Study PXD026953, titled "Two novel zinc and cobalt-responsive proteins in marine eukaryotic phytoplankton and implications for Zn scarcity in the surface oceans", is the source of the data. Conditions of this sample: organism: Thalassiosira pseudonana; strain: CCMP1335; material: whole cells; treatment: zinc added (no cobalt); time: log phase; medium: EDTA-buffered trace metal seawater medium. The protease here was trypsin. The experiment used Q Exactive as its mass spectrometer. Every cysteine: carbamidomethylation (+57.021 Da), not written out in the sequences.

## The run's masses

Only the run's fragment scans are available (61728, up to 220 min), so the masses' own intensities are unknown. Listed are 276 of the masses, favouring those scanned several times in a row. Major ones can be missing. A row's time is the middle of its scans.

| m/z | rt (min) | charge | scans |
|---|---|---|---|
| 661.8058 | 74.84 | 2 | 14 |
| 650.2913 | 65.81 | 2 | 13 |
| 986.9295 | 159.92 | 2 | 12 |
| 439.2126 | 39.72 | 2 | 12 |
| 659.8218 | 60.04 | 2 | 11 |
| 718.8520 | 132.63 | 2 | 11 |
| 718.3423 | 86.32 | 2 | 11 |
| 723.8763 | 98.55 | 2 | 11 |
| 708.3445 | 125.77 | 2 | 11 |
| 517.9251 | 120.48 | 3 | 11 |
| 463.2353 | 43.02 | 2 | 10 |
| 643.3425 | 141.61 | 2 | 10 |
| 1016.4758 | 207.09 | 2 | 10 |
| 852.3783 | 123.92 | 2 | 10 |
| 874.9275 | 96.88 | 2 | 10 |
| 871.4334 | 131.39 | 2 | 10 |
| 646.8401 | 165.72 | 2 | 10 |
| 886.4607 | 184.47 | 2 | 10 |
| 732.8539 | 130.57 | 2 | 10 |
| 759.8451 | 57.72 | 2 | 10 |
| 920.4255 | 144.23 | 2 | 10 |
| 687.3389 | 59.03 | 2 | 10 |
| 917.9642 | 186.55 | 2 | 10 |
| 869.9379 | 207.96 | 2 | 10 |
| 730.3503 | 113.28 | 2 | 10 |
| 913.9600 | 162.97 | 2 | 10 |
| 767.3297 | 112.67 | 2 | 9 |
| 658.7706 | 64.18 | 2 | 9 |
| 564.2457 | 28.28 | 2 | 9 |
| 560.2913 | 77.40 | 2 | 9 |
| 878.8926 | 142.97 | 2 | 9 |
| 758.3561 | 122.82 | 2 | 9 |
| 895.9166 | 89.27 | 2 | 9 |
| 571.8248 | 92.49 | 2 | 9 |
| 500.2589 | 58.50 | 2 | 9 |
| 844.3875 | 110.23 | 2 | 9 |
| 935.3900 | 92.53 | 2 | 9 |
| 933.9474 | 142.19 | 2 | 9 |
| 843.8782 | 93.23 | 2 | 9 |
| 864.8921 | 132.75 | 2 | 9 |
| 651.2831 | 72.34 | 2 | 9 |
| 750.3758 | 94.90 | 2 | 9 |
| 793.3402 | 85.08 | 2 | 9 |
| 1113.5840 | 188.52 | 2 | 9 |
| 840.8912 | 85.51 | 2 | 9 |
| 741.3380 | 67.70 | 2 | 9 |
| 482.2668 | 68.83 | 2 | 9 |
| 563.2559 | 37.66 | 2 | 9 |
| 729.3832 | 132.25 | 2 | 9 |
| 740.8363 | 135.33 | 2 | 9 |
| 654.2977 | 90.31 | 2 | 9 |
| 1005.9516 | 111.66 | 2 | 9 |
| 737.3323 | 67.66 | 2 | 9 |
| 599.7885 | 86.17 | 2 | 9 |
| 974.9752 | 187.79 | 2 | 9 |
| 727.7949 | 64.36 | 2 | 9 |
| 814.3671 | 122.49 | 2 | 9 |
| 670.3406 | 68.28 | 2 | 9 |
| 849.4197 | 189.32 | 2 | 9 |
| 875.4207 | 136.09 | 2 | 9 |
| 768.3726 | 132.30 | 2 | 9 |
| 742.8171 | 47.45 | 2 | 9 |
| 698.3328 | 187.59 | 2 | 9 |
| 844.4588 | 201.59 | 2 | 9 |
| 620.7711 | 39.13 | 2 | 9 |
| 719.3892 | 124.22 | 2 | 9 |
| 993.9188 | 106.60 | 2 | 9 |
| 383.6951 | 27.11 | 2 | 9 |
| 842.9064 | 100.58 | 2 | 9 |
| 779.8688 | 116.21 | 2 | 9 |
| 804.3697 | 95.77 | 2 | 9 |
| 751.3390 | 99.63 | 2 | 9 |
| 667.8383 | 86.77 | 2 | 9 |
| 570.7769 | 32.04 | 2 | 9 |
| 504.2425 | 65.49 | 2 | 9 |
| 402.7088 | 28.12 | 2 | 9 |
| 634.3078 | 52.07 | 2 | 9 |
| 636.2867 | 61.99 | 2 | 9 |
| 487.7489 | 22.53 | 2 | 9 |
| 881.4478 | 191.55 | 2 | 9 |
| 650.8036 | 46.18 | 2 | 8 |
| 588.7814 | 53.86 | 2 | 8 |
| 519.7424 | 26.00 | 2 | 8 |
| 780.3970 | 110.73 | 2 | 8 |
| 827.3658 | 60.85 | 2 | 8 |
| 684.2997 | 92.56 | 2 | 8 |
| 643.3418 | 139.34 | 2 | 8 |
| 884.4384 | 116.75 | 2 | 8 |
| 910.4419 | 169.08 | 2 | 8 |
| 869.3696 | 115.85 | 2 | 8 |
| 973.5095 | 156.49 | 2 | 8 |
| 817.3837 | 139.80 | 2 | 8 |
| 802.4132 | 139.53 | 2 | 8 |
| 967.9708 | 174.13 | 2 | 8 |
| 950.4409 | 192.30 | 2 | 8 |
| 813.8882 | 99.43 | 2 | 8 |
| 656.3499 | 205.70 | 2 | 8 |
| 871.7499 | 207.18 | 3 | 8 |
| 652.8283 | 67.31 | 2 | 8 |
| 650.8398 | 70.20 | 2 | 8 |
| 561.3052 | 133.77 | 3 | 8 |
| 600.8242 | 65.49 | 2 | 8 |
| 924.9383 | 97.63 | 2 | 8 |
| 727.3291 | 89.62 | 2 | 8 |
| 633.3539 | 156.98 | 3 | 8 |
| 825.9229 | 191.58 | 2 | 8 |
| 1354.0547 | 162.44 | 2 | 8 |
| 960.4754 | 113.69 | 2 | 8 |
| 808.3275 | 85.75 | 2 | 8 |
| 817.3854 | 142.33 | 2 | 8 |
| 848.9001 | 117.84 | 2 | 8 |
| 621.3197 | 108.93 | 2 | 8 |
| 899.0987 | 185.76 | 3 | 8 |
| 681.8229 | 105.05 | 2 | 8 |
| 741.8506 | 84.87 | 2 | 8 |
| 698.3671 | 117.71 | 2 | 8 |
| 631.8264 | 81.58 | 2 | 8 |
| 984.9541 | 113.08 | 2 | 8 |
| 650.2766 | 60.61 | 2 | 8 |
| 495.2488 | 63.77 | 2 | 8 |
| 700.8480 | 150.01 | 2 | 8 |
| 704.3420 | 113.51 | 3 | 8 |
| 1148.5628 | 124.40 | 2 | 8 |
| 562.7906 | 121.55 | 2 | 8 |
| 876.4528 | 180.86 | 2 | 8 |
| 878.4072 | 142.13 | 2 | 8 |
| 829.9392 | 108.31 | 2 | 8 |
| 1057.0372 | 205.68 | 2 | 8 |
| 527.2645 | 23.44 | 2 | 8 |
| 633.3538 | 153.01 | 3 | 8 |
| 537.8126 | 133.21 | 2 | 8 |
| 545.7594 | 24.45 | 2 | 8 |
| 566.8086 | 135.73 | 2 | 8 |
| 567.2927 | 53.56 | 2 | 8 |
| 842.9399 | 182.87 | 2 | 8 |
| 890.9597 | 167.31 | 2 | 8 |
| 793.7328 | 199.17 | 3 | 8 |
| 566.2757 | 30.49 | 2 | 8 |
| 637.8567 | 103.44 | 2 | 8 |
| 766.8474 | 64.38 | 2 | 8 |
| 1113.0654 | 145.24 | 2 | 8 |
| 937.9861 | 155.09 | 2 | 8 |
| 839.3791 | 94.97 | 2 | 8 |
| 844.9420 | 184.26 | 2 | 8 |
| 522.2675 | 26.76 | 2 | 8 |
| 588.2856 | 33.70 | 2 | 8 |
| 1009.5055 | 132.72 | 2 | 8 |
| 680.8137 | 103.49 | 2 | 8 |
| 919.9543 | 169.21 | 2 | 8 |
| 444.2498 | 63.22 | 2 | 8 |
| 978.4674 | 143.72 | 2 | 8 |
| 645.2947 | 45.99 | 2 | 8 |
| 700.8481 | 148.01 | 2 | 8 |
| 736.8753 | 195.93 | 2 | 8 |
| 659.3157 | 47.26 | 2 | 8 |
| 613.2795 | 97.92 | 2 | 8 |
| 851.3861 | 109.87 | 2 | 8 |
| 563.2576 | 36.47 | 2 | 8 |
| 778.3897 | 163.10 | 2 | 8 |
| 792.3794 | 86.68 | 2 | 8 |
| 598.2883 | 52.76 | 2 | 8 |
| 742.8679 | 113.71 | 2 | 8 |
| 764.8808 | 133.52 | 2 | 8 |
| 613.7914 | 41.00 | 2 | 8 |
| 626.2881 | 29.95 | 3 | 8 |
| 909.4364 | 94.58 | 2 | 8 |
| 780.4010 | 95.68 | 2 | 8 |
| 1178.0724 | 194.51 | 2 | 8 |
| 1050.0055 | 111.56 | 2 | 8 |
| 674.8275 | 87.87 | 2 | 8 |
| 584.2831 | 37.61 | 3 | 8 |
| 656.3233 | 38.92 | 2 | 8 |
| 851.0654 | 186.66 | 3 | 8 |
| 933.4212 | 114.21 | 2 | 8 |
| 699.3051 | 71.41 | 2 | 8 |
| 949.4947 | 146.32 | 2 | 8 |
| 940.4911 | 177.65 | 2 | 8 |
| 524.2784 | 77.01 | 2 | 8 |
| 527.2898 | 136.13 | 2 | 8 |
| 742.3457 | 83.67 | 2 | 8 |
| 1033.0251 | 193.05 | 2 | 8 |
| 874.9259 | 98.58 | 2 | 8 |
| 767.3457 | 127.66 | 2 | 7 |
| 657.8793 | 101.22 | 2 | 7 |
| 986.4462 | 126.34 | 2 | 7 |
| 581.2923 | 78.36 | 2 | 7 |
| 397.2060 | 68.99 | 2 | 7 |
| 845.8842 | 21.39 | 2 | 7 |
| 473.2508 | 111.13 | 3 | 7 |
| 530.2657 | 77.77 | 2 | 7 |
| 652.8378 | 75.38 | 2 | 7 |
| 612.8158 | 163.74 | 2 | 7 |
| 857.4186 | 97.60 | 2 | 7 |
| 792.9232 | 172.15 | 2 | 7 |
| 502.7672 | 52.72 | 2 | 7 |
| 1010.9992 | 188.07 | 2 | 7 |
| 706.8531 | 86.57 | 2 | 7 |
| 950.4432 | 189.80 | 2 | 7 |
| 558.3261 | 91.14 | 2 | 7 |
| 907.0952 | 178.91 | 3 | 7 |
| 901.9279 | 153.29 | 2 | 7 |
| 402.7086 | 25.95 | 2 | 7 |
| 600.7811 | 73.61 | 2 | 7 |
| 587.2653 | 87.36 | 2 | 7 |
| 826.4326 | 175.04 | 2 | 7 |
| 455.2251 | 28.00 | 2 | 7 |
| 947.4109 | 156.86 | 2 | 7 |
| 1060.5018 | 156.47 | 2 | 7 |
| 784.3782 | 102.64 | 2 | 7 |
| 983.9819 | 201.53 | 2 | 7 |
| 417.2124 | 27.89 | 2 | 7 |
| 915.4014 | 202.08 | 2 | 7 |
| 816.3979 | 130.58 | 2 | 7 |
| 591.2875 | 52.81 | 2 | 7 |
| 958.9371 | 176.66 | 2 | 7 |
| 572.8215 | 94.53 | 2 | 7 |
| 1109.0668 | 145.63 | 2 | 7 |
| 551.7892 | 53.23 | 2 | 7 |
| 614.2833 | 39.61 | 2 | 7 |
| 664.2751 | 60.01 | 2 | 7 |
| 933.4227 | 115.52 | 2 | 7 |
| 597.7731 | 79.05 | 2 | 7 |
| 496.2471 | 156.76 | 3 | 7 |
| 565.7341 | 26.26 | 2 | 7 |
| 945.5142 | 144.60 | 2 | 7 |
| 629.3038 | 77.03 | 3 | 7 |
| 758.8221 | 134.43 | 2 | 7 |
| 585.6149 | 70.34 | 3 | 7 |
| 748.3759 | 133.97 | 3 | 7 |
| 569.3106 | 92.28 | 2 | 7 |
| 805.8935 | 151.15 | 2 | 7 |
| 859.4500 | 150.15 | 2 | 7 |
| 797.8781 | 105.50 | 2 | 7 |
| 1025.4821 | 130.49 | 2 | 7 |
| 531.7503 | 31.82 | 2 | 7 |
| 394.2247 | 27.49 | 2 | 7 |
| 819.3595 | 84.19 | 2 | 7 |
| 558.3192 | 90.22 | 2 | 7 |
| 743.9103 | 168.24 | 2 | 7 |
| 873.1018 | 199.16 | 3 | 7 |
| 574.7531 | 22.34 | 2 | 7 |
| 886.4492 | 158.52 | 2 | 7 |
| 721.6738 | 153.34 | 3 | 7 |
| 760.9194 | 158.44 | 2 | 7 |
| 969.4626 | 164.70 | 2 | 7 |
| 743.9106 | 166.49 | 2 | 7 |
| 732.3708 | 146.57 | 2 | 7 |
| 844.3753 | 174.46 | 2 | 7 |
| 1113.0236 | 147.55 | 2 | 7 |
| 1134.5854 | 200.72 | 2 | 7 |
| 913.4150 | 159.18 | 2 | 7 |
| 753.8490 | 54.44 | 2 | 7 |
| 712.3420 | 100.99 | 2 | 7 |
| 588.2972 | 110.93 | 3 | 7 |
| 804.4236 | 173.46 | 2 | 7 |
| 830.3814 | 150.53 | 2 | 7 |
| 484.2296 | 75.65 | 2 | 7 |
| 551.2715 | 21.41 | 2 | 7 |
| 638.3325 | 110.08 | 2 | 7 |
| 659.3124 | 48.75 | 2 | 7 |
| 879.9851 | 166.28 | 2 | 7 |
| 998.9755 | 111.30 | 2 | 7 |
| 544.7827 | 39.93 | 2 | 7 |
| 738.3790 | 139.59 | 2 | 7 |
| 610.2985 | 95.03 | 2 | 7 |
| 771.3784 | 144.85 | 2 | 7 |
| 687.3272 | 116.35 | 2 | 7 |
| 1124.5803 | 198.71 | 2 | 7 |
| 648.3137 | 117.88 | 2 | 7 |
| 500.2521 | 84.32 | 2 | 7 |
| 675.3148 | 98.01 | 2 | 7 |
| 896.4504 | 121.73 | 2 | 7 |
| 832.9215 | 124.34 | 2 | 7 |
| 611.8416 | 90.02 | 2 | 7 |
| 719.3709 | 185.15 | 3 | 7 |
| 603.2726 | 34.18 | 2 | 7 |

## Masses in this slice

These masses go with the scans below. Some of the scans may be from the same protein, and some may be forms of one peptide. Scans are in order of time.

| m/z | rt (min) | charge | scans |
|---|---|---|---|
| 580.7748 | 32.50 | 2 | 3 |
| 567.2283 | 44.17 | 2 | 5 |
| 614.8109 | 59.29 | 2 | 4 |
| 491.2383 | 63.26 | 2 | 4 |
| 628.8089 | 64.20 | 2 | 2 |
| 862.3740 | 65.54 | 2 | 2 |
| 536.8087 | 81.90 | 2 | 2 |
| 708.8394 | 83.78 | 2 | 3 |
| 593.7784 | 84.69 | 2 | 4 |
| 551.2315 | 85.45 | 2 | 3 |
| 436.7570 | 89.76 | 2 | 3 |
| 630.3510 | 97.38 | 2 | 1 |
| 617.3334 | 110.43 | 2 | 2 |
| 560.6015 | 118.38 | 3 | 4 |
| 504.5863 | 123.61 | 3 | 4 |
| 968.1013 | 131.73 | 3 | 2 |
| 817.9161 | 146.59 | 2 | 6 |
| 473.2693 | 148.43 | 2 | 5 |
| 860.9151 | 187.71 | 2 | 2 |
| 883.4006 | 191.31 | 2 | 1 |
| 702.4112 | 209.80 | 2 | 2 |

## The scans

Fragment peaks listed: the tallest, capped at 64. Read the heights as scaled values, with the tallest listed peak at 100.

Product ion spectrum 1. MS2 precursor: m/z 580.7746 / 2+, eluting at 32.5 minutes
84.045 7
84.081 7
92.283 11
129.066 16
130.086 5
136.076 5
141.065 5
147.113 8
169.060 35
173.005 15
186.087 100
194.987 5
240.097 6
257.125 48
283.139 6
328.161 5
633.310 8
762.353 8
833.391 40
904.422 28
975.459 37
Fragment annotation: [(147.113, "y1 +K"), (633.310, "y5"), (762.353, "y6 +E"), (833.391, "y7 +A"), (904.422, "y8 +A"), (975.459, "y9 +A"), (186.087, "b2 +GQ"), (257.125, "b3 +A"), (328.161, "b4 +A"), (130.086, "y1-NH3"), (169.060, "b2-NH3"), (240.097, "b3-NH3"), (84.045, "E-H2O immonium"), (84.081, "K-NH3 immonium")]
First choice: GQAAAEEEEVK (confidence 99%)
Source protein: 40S ribosomal protein S8 (RS8, B8CB96, Thalassiosira pseudonana)

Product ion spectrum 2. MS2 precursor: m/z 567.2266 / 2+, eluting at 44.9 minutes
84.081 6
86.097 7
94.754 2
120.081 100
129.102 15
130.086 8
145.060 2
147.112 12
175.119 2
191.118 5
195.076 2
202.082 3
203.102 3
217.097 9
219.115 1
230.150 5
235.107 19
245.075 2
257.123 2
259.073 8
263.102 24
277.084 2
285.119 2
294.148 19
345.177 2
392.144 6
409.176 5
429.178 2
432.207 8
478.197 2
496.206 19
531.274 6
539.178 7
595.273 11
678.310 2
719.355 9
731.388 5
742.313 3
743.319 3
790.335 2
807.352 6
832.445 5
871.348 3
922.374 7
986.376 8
Fragment annotation: [(147.112, "y1 +K"), (294.148, "y2 +M[+15.9949]"), (409.176, "y3 +D"), (496.206, "y4 +S"), (595.273, "y5 +V"), (742.313, "y6 +M[+15.9949]"), (871.348, "y7 +E"), (986.376, "y8 +D"), (263.102, "b2 +FD"), (392.144, "b3 +E"), (539.178, "b4 +M[+15.9949]"), (129.102, "y1-H2O"), (130.086, "y1-NH3"), (230.150, "y2-CH4SO"), (345.177, "y3-CH4SO"), (432.207, "y4-CH4SO"), (478.197, "y4-H2O"), (531.274, "y5-CH4SO"), (678.310, "y6-CH4SO"), (807.352, "y7-CH4SO"), (922.374, "y8-CH4SO"), (235.107, "a2"), (245.075, "internal DE"), (259.073, "internal EM[+15.9949]-H2O"), (277.084, "internal EM[+15.9949]"), (84.081, "K-NH3 immonium"), (120.081, "F immonium")]
First choice: FDEM[+15.9949]VSDM[+15.9949]K (confidence 99%)
Source protein: 14-3-3-like protein (THAPSDRAFT_26146, B8BX06, Thalassiosira pseudonana)

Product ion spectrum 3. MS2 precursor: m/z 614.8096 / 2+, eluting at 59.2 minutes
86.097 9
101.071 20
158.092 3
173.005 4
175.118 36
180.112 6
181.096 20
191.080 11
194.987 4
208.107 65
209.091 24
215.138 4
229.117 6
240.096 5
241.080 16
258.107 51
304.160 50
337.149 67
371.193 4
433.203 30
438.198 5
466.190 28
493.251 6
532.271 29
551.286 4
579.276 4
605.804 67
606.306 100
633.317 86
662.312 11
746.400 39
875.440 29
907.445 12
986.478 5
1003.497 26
Fragment annotation: [(175.118, "y1 +R"), (304.160, "y2 +E"), (433.203, "y3 +E"), (532.271, "y4 +V"), (633.317, "y5 +T"), (746.400, "y6 +L"), (875.440, "y7 +E"), (1003.497, "y8 +Q"), (158.092, "y1-NH3"), (986.478, "y8-NH3"), (493.251, "y8-H2O++"), (208.107, "b2-H2O"), (209.091, "b2-NH3"), (337.149, "b3-NH3"), (466.190, "b4-NH3"), (579.276, "b5-NH3"), (907.445, "b8-H2O"), (101.071, "a1"), (605.804, "precursor-H2O++"), (215.138, "internal LT"), (229.117, "internal VE"), (240.096, "internal QE-H2O"), (258.107, "internal QE"), (371.193, "internal QEL"), (86.097, "L/I immonium"), (606.306, "precursor-H2O++ iso1")]
First choice: QPQELTVEER (confidence 99%)
Source protein: 14-3-3-like protein (THAPSDRAFT_26146, B8BX06, Thalassiosira pseudonana)

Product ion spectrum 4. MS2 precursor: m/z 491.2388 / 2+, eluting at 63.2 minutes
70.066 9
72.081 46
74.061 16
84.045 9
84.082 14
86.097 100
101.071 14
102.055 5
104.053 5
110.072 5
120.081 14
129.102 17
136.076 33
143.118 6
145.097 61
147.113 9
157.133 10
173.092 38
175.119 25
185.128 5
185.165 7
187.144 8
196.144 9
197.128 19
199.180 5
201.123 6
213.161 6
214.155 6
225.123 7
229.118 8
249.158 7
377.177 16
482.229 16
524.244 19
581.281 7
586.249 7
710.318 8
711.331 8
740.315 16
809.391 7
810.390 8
Fragment annotation: nothing assigned
First choice: unassigned

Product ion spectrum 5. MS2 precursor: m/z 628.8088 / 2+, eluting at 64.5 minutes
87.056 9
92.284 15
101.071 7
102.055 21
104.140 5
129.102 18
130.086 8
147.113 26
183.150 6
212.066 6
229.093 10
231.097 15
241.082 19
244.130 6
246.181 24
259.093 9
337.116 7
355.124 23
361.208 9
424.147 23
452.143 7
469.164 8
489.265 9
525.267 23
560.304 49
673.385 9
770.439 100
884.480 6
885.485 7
Fragment annotation: [(147.113, "y1 +K"), (246.181, "y2 +V"), (361.208, "y3 +D"), (489.265, "y4 +Q"), (560.304, "y5 +A"), (673.385, "y6 +I"), (770.439, "y7 +P"), (884.480, "y8 +N"), (259.093, "b2 +EE"), (129.102, "y1-H2O"), (130.086, "y1-NH3"), (241.082, "b2-H2O"), (355.124, "b3-H2O"), (469.164, "b4-H2O"), (102.055, "a1"), (231.097, "a2"), (229.093, "internal NN"), (525.267, "internal PIAQD"), (87.056, "N immonium"), (101.071, "Q immonium")]
First choice: EENNPIAQDVK (confidence 99%)
Source protein: inorganic diphosphatase (THAPSDRAFT_269348, B8C6T9, Thalassiosira pseudonana)

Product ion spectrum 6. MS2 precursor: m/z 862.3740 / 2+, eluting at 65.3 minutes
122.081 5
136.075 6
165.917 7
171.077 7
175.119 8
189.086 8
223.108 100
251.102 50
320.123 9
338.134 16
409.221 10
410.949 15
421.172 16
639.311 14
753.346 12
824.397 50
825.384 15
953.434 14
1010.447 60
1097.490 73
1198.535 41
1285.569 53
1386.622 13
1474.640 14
Fragment annotation: [(175.119, "y1 +R"), (409.221, "y3 +SF"), (639.311, "y5 +TE"), (753.346, "y6 +N"), (824.397, "y7 +A"), (953.434, "y8 +E"), (1010.447, "y9 +G"), (1097.490, "y10 +S"), (1198.535, "y11 +T"), (1285.569, "y12 +S"), (1386.622, "y13 +T"), (251.102, "b2 +SY"), (338.134, "b3 +S"), (320.123, "b3-H2O"), (421.172, "b4-H2O"), (223.108, "a2"), (171.077, "internal ST-H2O"), (189.086, "internal ST"), (136.075, "Y immonium")]
First choice: SYSTSTSGEANTESFR (confidence 99%)
Source protein: inorganic diphosphatase (THAPSDRAFT_269348, B8C6T9, Thalassiosira pseudonana)

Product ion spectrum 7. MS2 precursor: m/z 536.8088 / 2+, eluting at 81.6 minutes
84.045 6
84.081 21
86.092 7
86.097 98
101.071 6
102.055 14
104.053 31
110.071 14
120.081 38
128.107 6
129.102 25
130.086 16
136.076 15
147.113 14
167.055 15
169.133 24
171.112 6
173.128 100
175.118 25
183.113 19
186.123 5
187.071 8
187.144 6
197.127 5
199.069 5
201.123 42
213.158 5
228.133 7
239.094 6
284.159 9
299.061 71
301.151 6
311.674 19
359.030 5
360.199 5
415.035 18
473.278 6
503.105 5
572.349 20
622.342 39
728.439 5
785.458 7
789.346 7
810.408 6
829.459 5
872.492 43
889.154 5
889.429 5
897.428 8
Fragment annotation: [(175.118, "y1 +R"), (360.199, "y4 +AGG"), (473.278, "y5 +L"), (572.349, "y6 +V"), (728.439, "y8 +GV"), (785.458, "y9 +G"), (872.492, "y10 +S"), (201.123, "b2 +SI"), (183.113, "b2-H2O"), (173.128, "a2"), (213.158, "internal VL"), (301.151, "internal SGGV"), (86.097, "L/I immonium")]
First choice: SISGGVVLAGGR (confidence 99%)
Source protein: acetylglutamate kinase (THAPSDRAFT_21978, B8BW88, Thalassiosira pseudonana)

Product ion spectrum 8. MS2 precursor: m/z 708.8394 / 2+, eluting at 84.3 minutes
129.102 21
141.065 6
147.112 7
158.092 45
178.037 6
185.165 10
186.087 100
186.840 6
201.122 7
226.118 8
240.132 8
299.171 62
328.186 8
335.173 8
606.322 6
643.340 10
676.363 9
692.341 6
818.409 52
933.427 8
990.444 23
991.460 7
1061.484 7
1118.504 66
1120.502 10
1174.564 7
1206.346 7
Fragment annotation: [(147.112, "y1 +K"), (335.173, "y3 +GM"), (606.322, "y6 +ASI"), (818.409, "y8 +PD"), (933.427, "y9 +D"), (990.444, "y10 +G"), (1061.484, "y11 +A"), (1118.504, "y12 +G"), (186.087, "b2 +NA"), (299.171, "b3 +I"), (129.102, "y1-H2O"), (158.092, "a2"), (201.122, "internal SI")]
First choice: NAIGAGDPDASIGMK (confidence 99%)
Source protein: Mitochondrial carrier protein (THAPSDRAFT_21069, B8BSF4, Thalassiosira pseudonana)

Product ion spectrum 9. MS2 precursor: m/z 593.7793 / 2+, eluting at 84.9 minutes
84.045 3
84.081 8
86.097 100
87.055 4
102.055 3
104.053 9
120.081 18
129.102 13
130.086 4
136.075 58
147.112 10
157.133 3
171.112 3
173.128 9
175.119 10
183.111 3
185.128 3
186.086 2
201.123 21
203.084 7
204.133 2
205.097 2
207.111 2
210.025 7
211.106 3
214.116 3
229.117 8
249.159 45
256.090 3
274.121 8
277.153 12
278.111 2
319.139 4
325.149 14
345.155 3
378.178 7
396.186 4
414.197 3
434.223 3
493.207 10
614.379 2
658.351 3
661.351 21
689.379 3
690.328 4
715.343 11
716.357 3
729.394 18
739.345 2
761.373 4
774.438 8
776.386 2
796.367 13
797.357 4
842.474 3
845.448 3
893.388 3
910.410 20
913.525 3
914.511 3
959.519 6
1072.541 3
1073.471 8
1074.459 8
Fragment annotation: [(147.112, "y1 +K"), (378.178, "y3 +CA"), (493.207, "y4 +D"), (739.345, "y6 +FV"), (796.367, "y7 +G"), (910.410, "y8 +N"), (1073.471, "y9 +Y"), (277.153, "b2 +IY"), (129.102, "y1-H2O"), (130.086, "y1-NH3"), (201.123, "y2-NH3"), (893.388, "y8-NH3"), (249.159, "a2"), (205.097, "internal GF"), (278.111, "internal YN"), (319.139, "internal NGF"), (84.081, "K-NH3 immonium"), (86.097, "L/I immonium"), (87.055, "N immonium"), (120.081, "F immonium"), (136.075, "Y immonium")]
First choice: IYNGFVDCAK (confidence 99%)
Source protein: Mitochondrial carrier protein (THAPSDRAFT_21069, B8BSF4, Thalassiosira pseudonana)

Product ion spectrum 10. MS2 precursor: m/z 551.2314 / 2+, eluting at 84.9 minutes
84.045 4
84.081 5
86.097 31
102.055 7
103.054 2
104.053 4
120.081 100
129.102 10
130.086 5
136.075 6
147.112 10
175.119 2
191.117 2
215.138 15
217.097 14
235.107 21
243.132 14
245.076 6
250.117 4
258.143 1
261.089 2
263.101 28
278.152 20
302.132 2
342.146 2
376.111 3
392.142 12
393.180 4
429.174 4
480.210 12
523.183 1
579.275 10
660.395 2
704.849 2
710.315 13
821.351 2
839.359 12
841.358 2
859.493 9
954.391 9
Relative to scan 2, this peptide measures about 31.99 Da lighter. Recurring here: that scan's b2, b3 and y1. Shifted by that mass: scan 2's y6 to 710.315, y7 to 839.359, y8 to 954.391.
Fragment annotation: [(147.112, "y1 +K"), (278.152, "y2 +M"), (393.180, "y3 +D"), (480.210, "y4 +S"), (579.275, "y5 +V"), (710.315, "y6 +M"), (839.359, "y7 +E"), (954.391, "y8 +D"), (263.101, "b2 +FD"), (392.142, "b3 +E"), (523.183, "b4 +M"), (129.102, "y1-H2O"), (130.086, "y1-NH3"), (821.351, "y7-H2O"), (235.107, "a2"), (245.076, "internal DE"), (261.089, "internal EM"), (302.132, "internal VSD"), (84.045, "E-H2O immonium"), (84.081, "K-NH3 immonium"), (102.055, "E immonium"), (104.053, "M immonium"), (120.081, "F immonium")]
First choice: FDEMVSDMK (confidence 99%)
Source protein: 14-3-3-like protein (THAPSDRAFT_26146, B8BX06, Thalassiosira pseudonana)

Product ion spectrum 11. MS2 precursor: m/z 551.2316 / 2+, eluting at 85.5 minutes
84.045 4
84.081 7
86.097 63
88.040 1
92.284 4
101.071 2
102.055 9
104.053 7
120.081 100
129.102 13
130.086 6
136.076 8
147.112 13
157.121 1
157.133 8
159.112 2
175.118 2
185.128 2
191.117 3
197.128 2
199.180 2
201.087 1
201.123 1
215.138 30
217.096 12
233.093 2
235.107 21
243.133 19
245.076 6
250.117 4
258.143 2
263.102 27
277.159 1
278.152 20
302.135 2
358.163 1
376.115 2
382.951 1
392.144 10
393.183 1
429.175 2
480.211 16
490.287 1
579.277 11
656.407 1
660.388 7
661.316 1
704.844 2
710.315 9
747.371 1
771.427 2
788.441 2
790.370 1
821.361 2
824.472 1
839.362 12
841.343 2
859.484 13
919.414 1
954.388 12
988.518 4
The same precursor as scan 10. The peaks in common include that scan's y1, y2, y3, y4, y5, y6, y7 and y8.
Fragment annotation: [(147.112, "y1 +K"), (278.152, "y2 +M"), (393.183, "y3 +D"), (480.211, "y4 +S"), (579.277, "y5 +V"), (710.315, "y6 +M"), (839.362, "y7 +E"), (954.388, "y8 +D"), (263.102, "b2 +FD"), (392.144, "b3 +E"), (129.102, "y1-H2O"), (130.086, "y1-NH3"), (235.107, "a2"), (245.076, "internal DE"), (302.135, "internal VSD"), (376.115, "internal DEM"), (84.045, "E-H2O immonium"), (84.081, "K-NH3 immonium"), (88.040, "D immonium"), (102.055, "E immonium"), (104.053, "M immonium"), (120.081, "F immonium")]
First choice: FDEMVSDMK (confidence 99%)
Source protein: 14-3-3-like protein (THAPSDRAFT_26146, B8BX06, Thalassiosira pseudonana)

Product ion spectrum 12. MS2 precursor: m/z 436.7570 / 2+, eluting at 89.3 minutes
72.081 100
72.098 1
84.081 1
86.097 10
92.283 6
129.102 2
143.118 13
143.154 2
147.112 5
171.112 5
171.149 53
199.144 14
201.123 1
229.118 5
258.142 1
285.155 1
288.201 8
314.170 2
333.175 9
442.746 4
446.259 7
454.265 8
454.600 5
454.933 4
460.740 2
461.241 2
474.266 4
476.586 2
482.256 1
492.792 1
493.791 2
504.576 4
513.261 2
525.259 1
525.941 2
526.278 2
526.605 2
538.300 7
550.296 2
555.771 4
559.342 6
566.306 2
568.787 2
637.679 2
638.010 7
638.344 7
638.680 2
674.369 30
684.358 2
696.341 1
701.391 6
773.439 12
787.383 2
Fragment annotation: [(147.112, "y1 +K"), (559.342, "y5"), (674.369, "y6 +D"), (773.439, "y7 +V"), (199.144, "b2 +VV"), (314.170, "b3 +D"), (129.102, "y1-H2O"), (171.149, "a2"), (72.081, "V immonium"), (84.081, "K-NH3 immonium"), (86.097, "L/I immonium")]
First choice: VVDGELLK (confidence 45%)
Source protein: Uncharacterized protein (THAPSDRAFT_5013, B8C1Q3, Thalassiosira pseudonana), if the peptide is right

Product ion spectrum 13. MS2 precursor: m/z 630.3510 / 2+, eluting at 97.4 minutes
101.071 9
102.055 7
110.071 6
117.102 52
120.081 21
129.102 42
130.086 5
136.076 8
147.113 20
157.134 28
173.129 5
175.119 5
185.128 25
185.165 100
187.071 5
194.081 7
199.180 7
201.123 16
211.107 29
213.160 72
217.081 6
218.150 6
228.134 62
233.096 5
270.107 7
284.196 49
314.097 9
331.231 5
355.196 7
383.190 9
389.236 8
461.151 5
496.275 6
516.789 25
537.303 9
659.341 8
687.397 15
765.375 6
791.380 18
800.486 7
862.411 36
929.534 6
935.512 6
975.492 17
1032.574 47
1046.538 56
Fragment annotation: [(147.113, "y1 +K"), (218.150, "y2 +A"), (331.231, "y3 +L"), (791.380, "y7"), (862.411, "y8 +A"), (975.492, "y9 +I"), (1046.538, "y10 +A"), (213.160, "b2 +VI"), (284.196, "b3 +A"), (129.102, "y1-H2O"), (130.086, "y1-NH3"), (201.123, "y2-NH3"), (185.165, "a2"), (157.134, "internal IA-CO"), (185.128, "internal IA"), (217.081, "internal TD"), (461.151, "internal TDDE"), (102.055, "E immonium")]
First choice: VIAIATDDELAK as its M+1 isotope (confidence 99%)
Source protein: inorganic diphosphatase (THAPSDRAFT_269348, B8C6T9, Thalassiosira pseudonana)

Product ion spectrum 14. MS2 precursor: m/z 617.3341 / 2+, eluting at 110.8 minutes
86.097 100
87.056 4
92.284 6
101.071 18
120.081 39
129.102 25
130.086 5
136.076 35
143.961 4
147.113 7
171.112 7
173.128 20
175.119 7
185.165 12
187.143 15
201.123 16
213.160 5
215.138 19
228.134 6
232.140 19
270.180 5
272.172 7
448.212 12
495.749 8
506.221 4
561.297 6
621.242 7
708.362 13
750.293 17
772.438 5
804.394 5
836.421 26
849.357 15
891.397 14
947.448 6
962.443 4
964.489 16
Fragment annotation: [(175.119, "y1 +R"), (232.140, "y2 +G"), (448.212, "y4 +TD"), (561.297, "y5 +I"), (708.362, "y6 +F"), (836.421, "y8 +GA"), (964.489, "y9 +Q"), (171.112, "b2 +LG"), (270.180, "b3 +V"), (947.448, "y9-NH3"), (187.143, "internal IT-CO"), (215.138, "internal IT"), (228.134, "internal VQ"), (86.097, "L/I immonium"), (101.071, "Q immonium"), (120.081, "F immonium")]
First choice: LGVQGAFITDGR (confidence 99%)
Source protein: acetylglutamate kinase (THAPSDRAFT_21978, B8BW88, Thalassiosira pseudonana)
Another precursor seems to contribute: GGCKPDLYLVEDDSER, charge 3, m/z 618.28; its peaks: y4 506.221, y5 621.242, y6 750.293, y7 849.357, b8 891.397, y8 962.443

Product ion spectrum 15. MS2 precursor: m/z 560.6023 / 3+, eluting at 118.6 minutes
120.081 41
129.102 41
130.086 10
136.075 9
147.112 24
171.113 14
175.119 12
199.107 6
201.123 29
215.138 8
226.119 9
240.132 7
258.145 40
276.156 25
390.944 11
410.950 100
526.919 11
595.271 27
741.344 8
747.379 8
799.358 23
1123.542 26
Fragment annotation: [(147.112, "y1 +K"), (276.156, "y2 +E"), (595.271, "y5 +GFD"), (799.358, "y7 +GF"), (1123.542, "y10 +PLN"), (741.344, "y13++ +DDK"), (526.919, "y14+++ +P"), (199.107, "b2 +TP"), (129.102, "y1-H2O"), (130.086, "y1-NH3"), (258.145, "y2-H2O"), (171.113, "a2"), (120.081, "F immonium")]
First choice: TPDDKPLNGFGFDEK (confidence 90%)
Source protein: inorganic diphosphatase (THAPSDRAFT_269348, B8C6T9, Thalassiosira pseudonana)

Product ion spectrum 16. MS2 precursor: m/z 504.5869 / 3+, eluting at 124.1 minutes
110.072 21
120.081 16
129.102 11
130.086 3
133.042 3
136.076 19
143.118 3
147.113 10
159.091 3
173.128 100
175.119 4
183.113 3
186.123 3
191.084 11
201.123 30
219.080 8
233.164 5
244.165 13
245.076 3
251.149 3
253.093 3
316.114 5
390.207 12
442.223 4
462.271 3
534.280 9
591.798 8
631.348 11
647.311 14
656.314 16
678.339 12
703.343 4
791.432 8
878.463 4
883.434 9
Fragment annotation: [(175.119, "y1 +R"), (390.207, "y4 +ASG"), (631.348, "y6 +QI"), (883.434, "y8 +DH"), (442.223, "y8++"), (534.280, "y10++ +AI"), (591.798, "y11++ +D"), (656.314, "y12++ +E"), (201.123, "b2 +SL"), (647.311, "y12-H2O++"), (183.113, "b2-H2O"), (173.128, "a2"), (245.076, "internal ED"), (253.093, "internal DH"), (316.114, "internal EDA"), (110.072, "H immonium")]
First choice: SLEDAIDHQIASGR (confidence 99%)
Source protein: 40S ribosomal protein S8 (RS8, B8CB96, Thalassiosira pseudonana)

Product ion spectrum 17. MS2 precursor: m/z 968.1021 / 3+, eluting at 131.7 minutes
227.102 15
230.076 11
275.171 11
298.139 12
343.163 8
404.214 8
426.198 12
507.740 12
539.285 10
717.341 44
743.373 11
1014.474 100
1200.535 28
Fragment annotation: [(275.171, "y2 +K[+14.0157]N"), (404.214, "y3 +E"), (717.341, "y6 +PSE"), (1014.474, "y9 +PEA"), (507.740, "y9++"), (1200.535, "y11 +GE"), (230.076, "b2 +DN"), (343.163, "b3 +L"), (743.373, "b6 +TLW"), (426.198, "b4-H2O"), (539.285, "b5-H2O"), (227.102, "internal EP"), (298.139, "internal PEA")]
First choice: DNLTLWTSDQAADAEAGEPEAPSEEK[+14.0157]N (confidence 35%)
Source protein: 14-3-3-like protein (THAPSDRAFT_26146, B8BX06, Thalassiosira pseudonana), if the peptide is right

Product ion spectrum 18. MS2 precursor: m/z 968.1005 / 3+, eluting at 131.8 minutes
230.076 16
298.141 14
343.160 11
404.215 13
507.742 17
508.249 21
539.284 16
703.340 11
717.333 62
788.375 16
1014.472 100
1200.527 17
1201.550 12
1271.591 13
Fragment annotation: [(404.215, "y3 +EK[+14.0157]N"), (717.333, "y6 +PSE"), (788.375, "y7 +A"), (1014.472, "y9 +PE"), (507.742, "y9++"), (1200.527, "y11 +GE"), (1271.591, "y12 +A"), (230.076, "b2 +DN"), (343.160, "b3 +L"), (539.284, "b5-H2O"), (298.141, "internal PEA")]
First choice: DNLTLWTSDQAADAEAGEPEAPSEEK[+14.0157]N (confidence 25%) / DNLTLWTSDQAADAEAGEPEAPSEE[+14.0157]KN (confidence 10%)
Source protein: 14-3-3-like protein (THAPSDRAFT_26146, B8BX06, Thalassiosira pseudonana), if the peptide is right

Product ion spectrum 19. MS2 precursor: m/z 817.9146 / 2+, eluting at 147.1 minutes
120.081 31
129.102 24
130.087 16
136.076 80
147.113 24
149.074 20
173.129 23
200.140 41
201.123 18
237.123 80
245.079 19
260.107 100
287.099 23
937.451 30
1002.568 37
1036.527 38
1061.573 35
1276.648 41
Fragment annotation: [(147.113, "y1 +K"), (1061.573, "y11"), (1276.648, "y14 +SGA"), (260.107, "b2 +MQ"), (129.102, "y1-H2O"), (130.087, "y1-NH3")]
First choice: MQVSGAGIGETVAGVMK (confidence 90%)
Source protein: Mitochondrial carrier protein (THAPSDRAFT_21069, B8BSF4, Thalassiosira pseudonana)

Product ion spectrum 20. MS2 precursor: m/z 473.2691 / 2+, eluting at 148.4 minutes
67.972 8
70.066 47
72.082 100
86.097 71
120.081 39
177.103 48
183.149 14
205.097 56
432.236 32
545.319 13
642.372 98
Fragment annotation: [(432.236, "y3 +WAR"), (545.319, "y4 +I"), (642.372, "y5 +P"), (205.097, "b2 +GF"), (177.103, "a2"), (70.066, "P immonium"), (72.082, "V immonium"), (86.097, "L/I immonium"), (120.081, "F immonium")]
First choice: GFVPIWAR (confidence 99%)
Source protein: Mitochondrial carrier protein (THAPSDRAFT_21069, B8BSF4, Thalassiosira pseudonana)

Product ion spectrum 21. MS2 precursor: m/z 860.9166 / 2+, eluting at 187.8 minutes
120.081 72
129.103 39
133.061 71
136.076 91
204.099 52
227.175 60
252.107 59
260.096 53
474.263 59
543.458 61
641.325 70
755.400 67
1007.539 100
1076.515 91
Fragment annotation: [(133.061, "y1 +N"), (204.099, "y2 +A"), (227.175, "b2 +LL"), (136.076, "Y immonium")]
First choice: LLTPSEIQDYLDEAN (confidence 60%)
Source protein: Proteasome subunit alpha type-2 (THAPSDRAFT_30683, B8CFM9, Thalassiosira pseudonana), if the peptide is right

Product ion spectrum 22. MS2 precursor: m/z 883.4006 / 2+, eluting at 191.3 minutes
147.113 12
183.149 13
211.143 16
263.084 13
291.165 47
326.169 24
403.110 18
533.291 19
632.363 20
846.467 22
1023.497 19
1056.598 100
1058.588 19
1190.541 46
Fragment annotation: [(147.113, "y1 +K"), (291.165, "y3 +GS"), (533.291, "y5 +EI"), (632.363, "y6 +V"), (846.467, "y8 +DV"), (1056.598, "y10 +PI"), (183.149, "internal PI-CO"), (211.143, "internal PI"), (326.169, "internal DPI"), (403.110, "internal GDDD")]
First choice: CFGDDDPIDVVEIGSK (confidence 90%)
Source protein: inorganic diphosphatase (THAPSDRAFT_269348, B8C6T9, Thalassiosira pseudonana)

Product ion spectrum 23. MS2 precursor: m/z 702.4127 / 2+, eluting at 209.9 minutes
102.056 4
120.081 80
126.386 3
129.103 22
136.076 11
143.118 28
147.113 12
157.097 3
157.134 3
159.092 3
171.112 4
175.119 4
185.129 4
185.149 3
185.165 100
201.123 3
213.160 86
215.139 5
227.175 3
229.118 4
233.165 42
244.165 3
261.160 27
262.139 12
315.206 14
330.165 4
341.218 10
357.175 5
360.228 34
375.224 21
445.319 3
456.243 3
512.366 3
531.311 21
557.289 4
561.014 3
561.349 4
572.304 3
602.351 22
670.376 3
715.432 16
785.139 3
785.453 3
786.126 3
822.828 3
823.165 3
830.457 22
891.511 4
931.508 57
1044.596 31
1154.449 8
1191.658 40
Fragment annotation: [(147.113, "y1 +K"), (262.139, "y2 +D"), (375.224, "y3 +L"), (531.311, "y5 +GV"), (602.351, "y6 +A"), (715.432, "y7 +I"), (830.457, "y8 +D"), (931.508, "y9 +T"), (1044.596, "y10 +L"), (1191.658, "y11 +F"), (213.160, "b2 +VL"), (360.228, "b3 +F"), (129.103, "y1-H2O"), (185.165, "a2"), (157.097, "internal GV"), (157.134, "internal IA-CO"), (185.129, "internal IA"), (201.123, "internal DI-CO"), (215.139, "internal LT"), (229.118, "internal DI"), (233.165, "internal LF-CO"), (261.160, "internal LF"), (330.165, "internal LTD"), (341.218, "internal IAGV"), (357.175, "internal DIAG"), (120.081, "F immonium")]
First choice: VLFLTDIAGVLDK (confidence 99%)
Source protein: acetylglutamate kinase (THAPSDRAFT_21978, B8BW88, Thalassiosira pseudonana)

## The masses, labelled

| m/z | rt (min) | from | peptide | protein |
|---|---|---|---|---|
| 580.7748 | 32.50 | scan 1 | GQAAAEEEEVK | RS8 |
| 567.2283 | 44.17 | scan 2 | FDEM[+15.9949]VSDM[+15.9949]K | 14-3-3-like protein (B8BX06) |
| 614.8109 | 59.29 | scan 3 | QPQELTVEER | 14-3-3-like protein (B8BX06) |
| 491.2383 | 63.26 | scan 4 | unlabelled | - |
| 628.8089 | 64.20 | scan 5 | EENNPIAQDVK | inorganic diphosphatase (B8C6T9) |
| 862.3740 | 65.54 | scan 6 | SYSTSTSGEANTESFR | inorganic diphosphatase (B8C6T9) |
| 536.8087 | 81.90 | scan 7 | SISGGVVLAGGR | acetylglutamate kinase (B8BW88) |
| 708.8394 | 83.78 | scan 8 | NAIGAGDPDASIGMK | Mitochondrial carrier protein (B8BSF4) |
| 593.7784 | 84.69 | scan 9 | IYNGFVDCAK | Mitochondrial carrier protein (B8BSF4) |
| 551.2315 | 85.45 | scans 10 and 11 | FDEMVSDMK | 14-3-3-like protein (B8BX06) |
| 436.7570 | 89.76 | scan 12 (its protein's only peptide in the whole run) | VVDGELLK (only a guess) | Uncharacterized protein (B8C1Q3), if the peptide is right (rests on one peptide) |
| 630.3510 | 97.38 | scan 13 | VIAIATDDELAK as its M+1 isotope | inorganic diphosphatase (B8C6T9) |
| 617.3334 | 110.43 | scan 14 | LGVQGAFITDGR | acetylglutamate kinase (B8BW88) |
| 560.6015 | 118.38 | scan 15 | TPDDKPLNGFGFDEK | inorganic diphosphatase (B8C6T9) |
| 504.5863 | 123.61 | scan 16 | SLEDAIDHQIASGR | RS8 |
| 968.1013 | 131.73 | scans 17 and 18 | DNLTLWTSDQAADAEAGEPEAPSEEK[+14.0157]N (only a guess) | 14-3-3-like protein (B8BX06), if the peptide is right |
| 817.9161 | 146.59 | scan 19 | MQVSGAGIGETVAGVMK | Mitochondrial carrier protein (B8BSF4) |
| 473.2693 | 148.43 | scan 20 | GFVPIWAR | Mitochondrial carrier protein (B8BSF4) |
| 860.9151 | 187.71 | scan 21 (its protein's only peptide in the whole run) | LLTPSEIQDYLDEAN (uncertain) | Proteasome subunit alpha type-2 (B8CFM9), if the peptide is right (rests on one peptide) |
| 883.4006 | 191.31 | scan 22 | CFGDDDPIDVVEIGSK | inorganic diphosphatase (B8C6T9) |
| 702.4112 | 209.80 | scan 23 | VLFLTDIAGVLDK | acetylglutamate kinase (B8BW88) |

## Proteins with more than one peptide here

- Scans 1 and 16: 2 peptides of 40S ribosomal protein S8 (RS8, B8CB96, Thalassiosira pseudonana). These scans cover residues 126-136 and 153-166 of its 200 residues.
- Scans 2, 3, 10 and 11: 2 peptides of 14-3-3-like protein (THAPSDRAFT_26146, B8BX06, Thalassiosira pseudonana). These scans cover residues 19-27 and 32-41 of its 247 residues. Scans 17 and 18 may belong here too.
- Scans 5, 6, 13, 15 and 22: 5 peptides of inorganic diphosphatase (THAPSDRAFT_269348, B8C6T9, Thalassiosira pseudonana). These scans cover residues 37-52, 98-108, 142-157, 185-196 and 221-235 of its 271 residues.
- Scans 7, 14 and 23: 3 peptides of acetylglutamate kinase (THAPSDRAFT_21978, B8BW88, Thalassiosira pseudonana). These scans cover residues 148-159, 249-261 and 300-311 of its 339 residues.
- Scans 8, 9, 19 and 20: 4 peptides of Mitochondrial carrier protein (THAPSDRAFT_21069, B8BSF4, Thalassiosira pseudonana). These scans cover residues 37-53, 87-101, 228-237 and 251-258 of its 282 residues.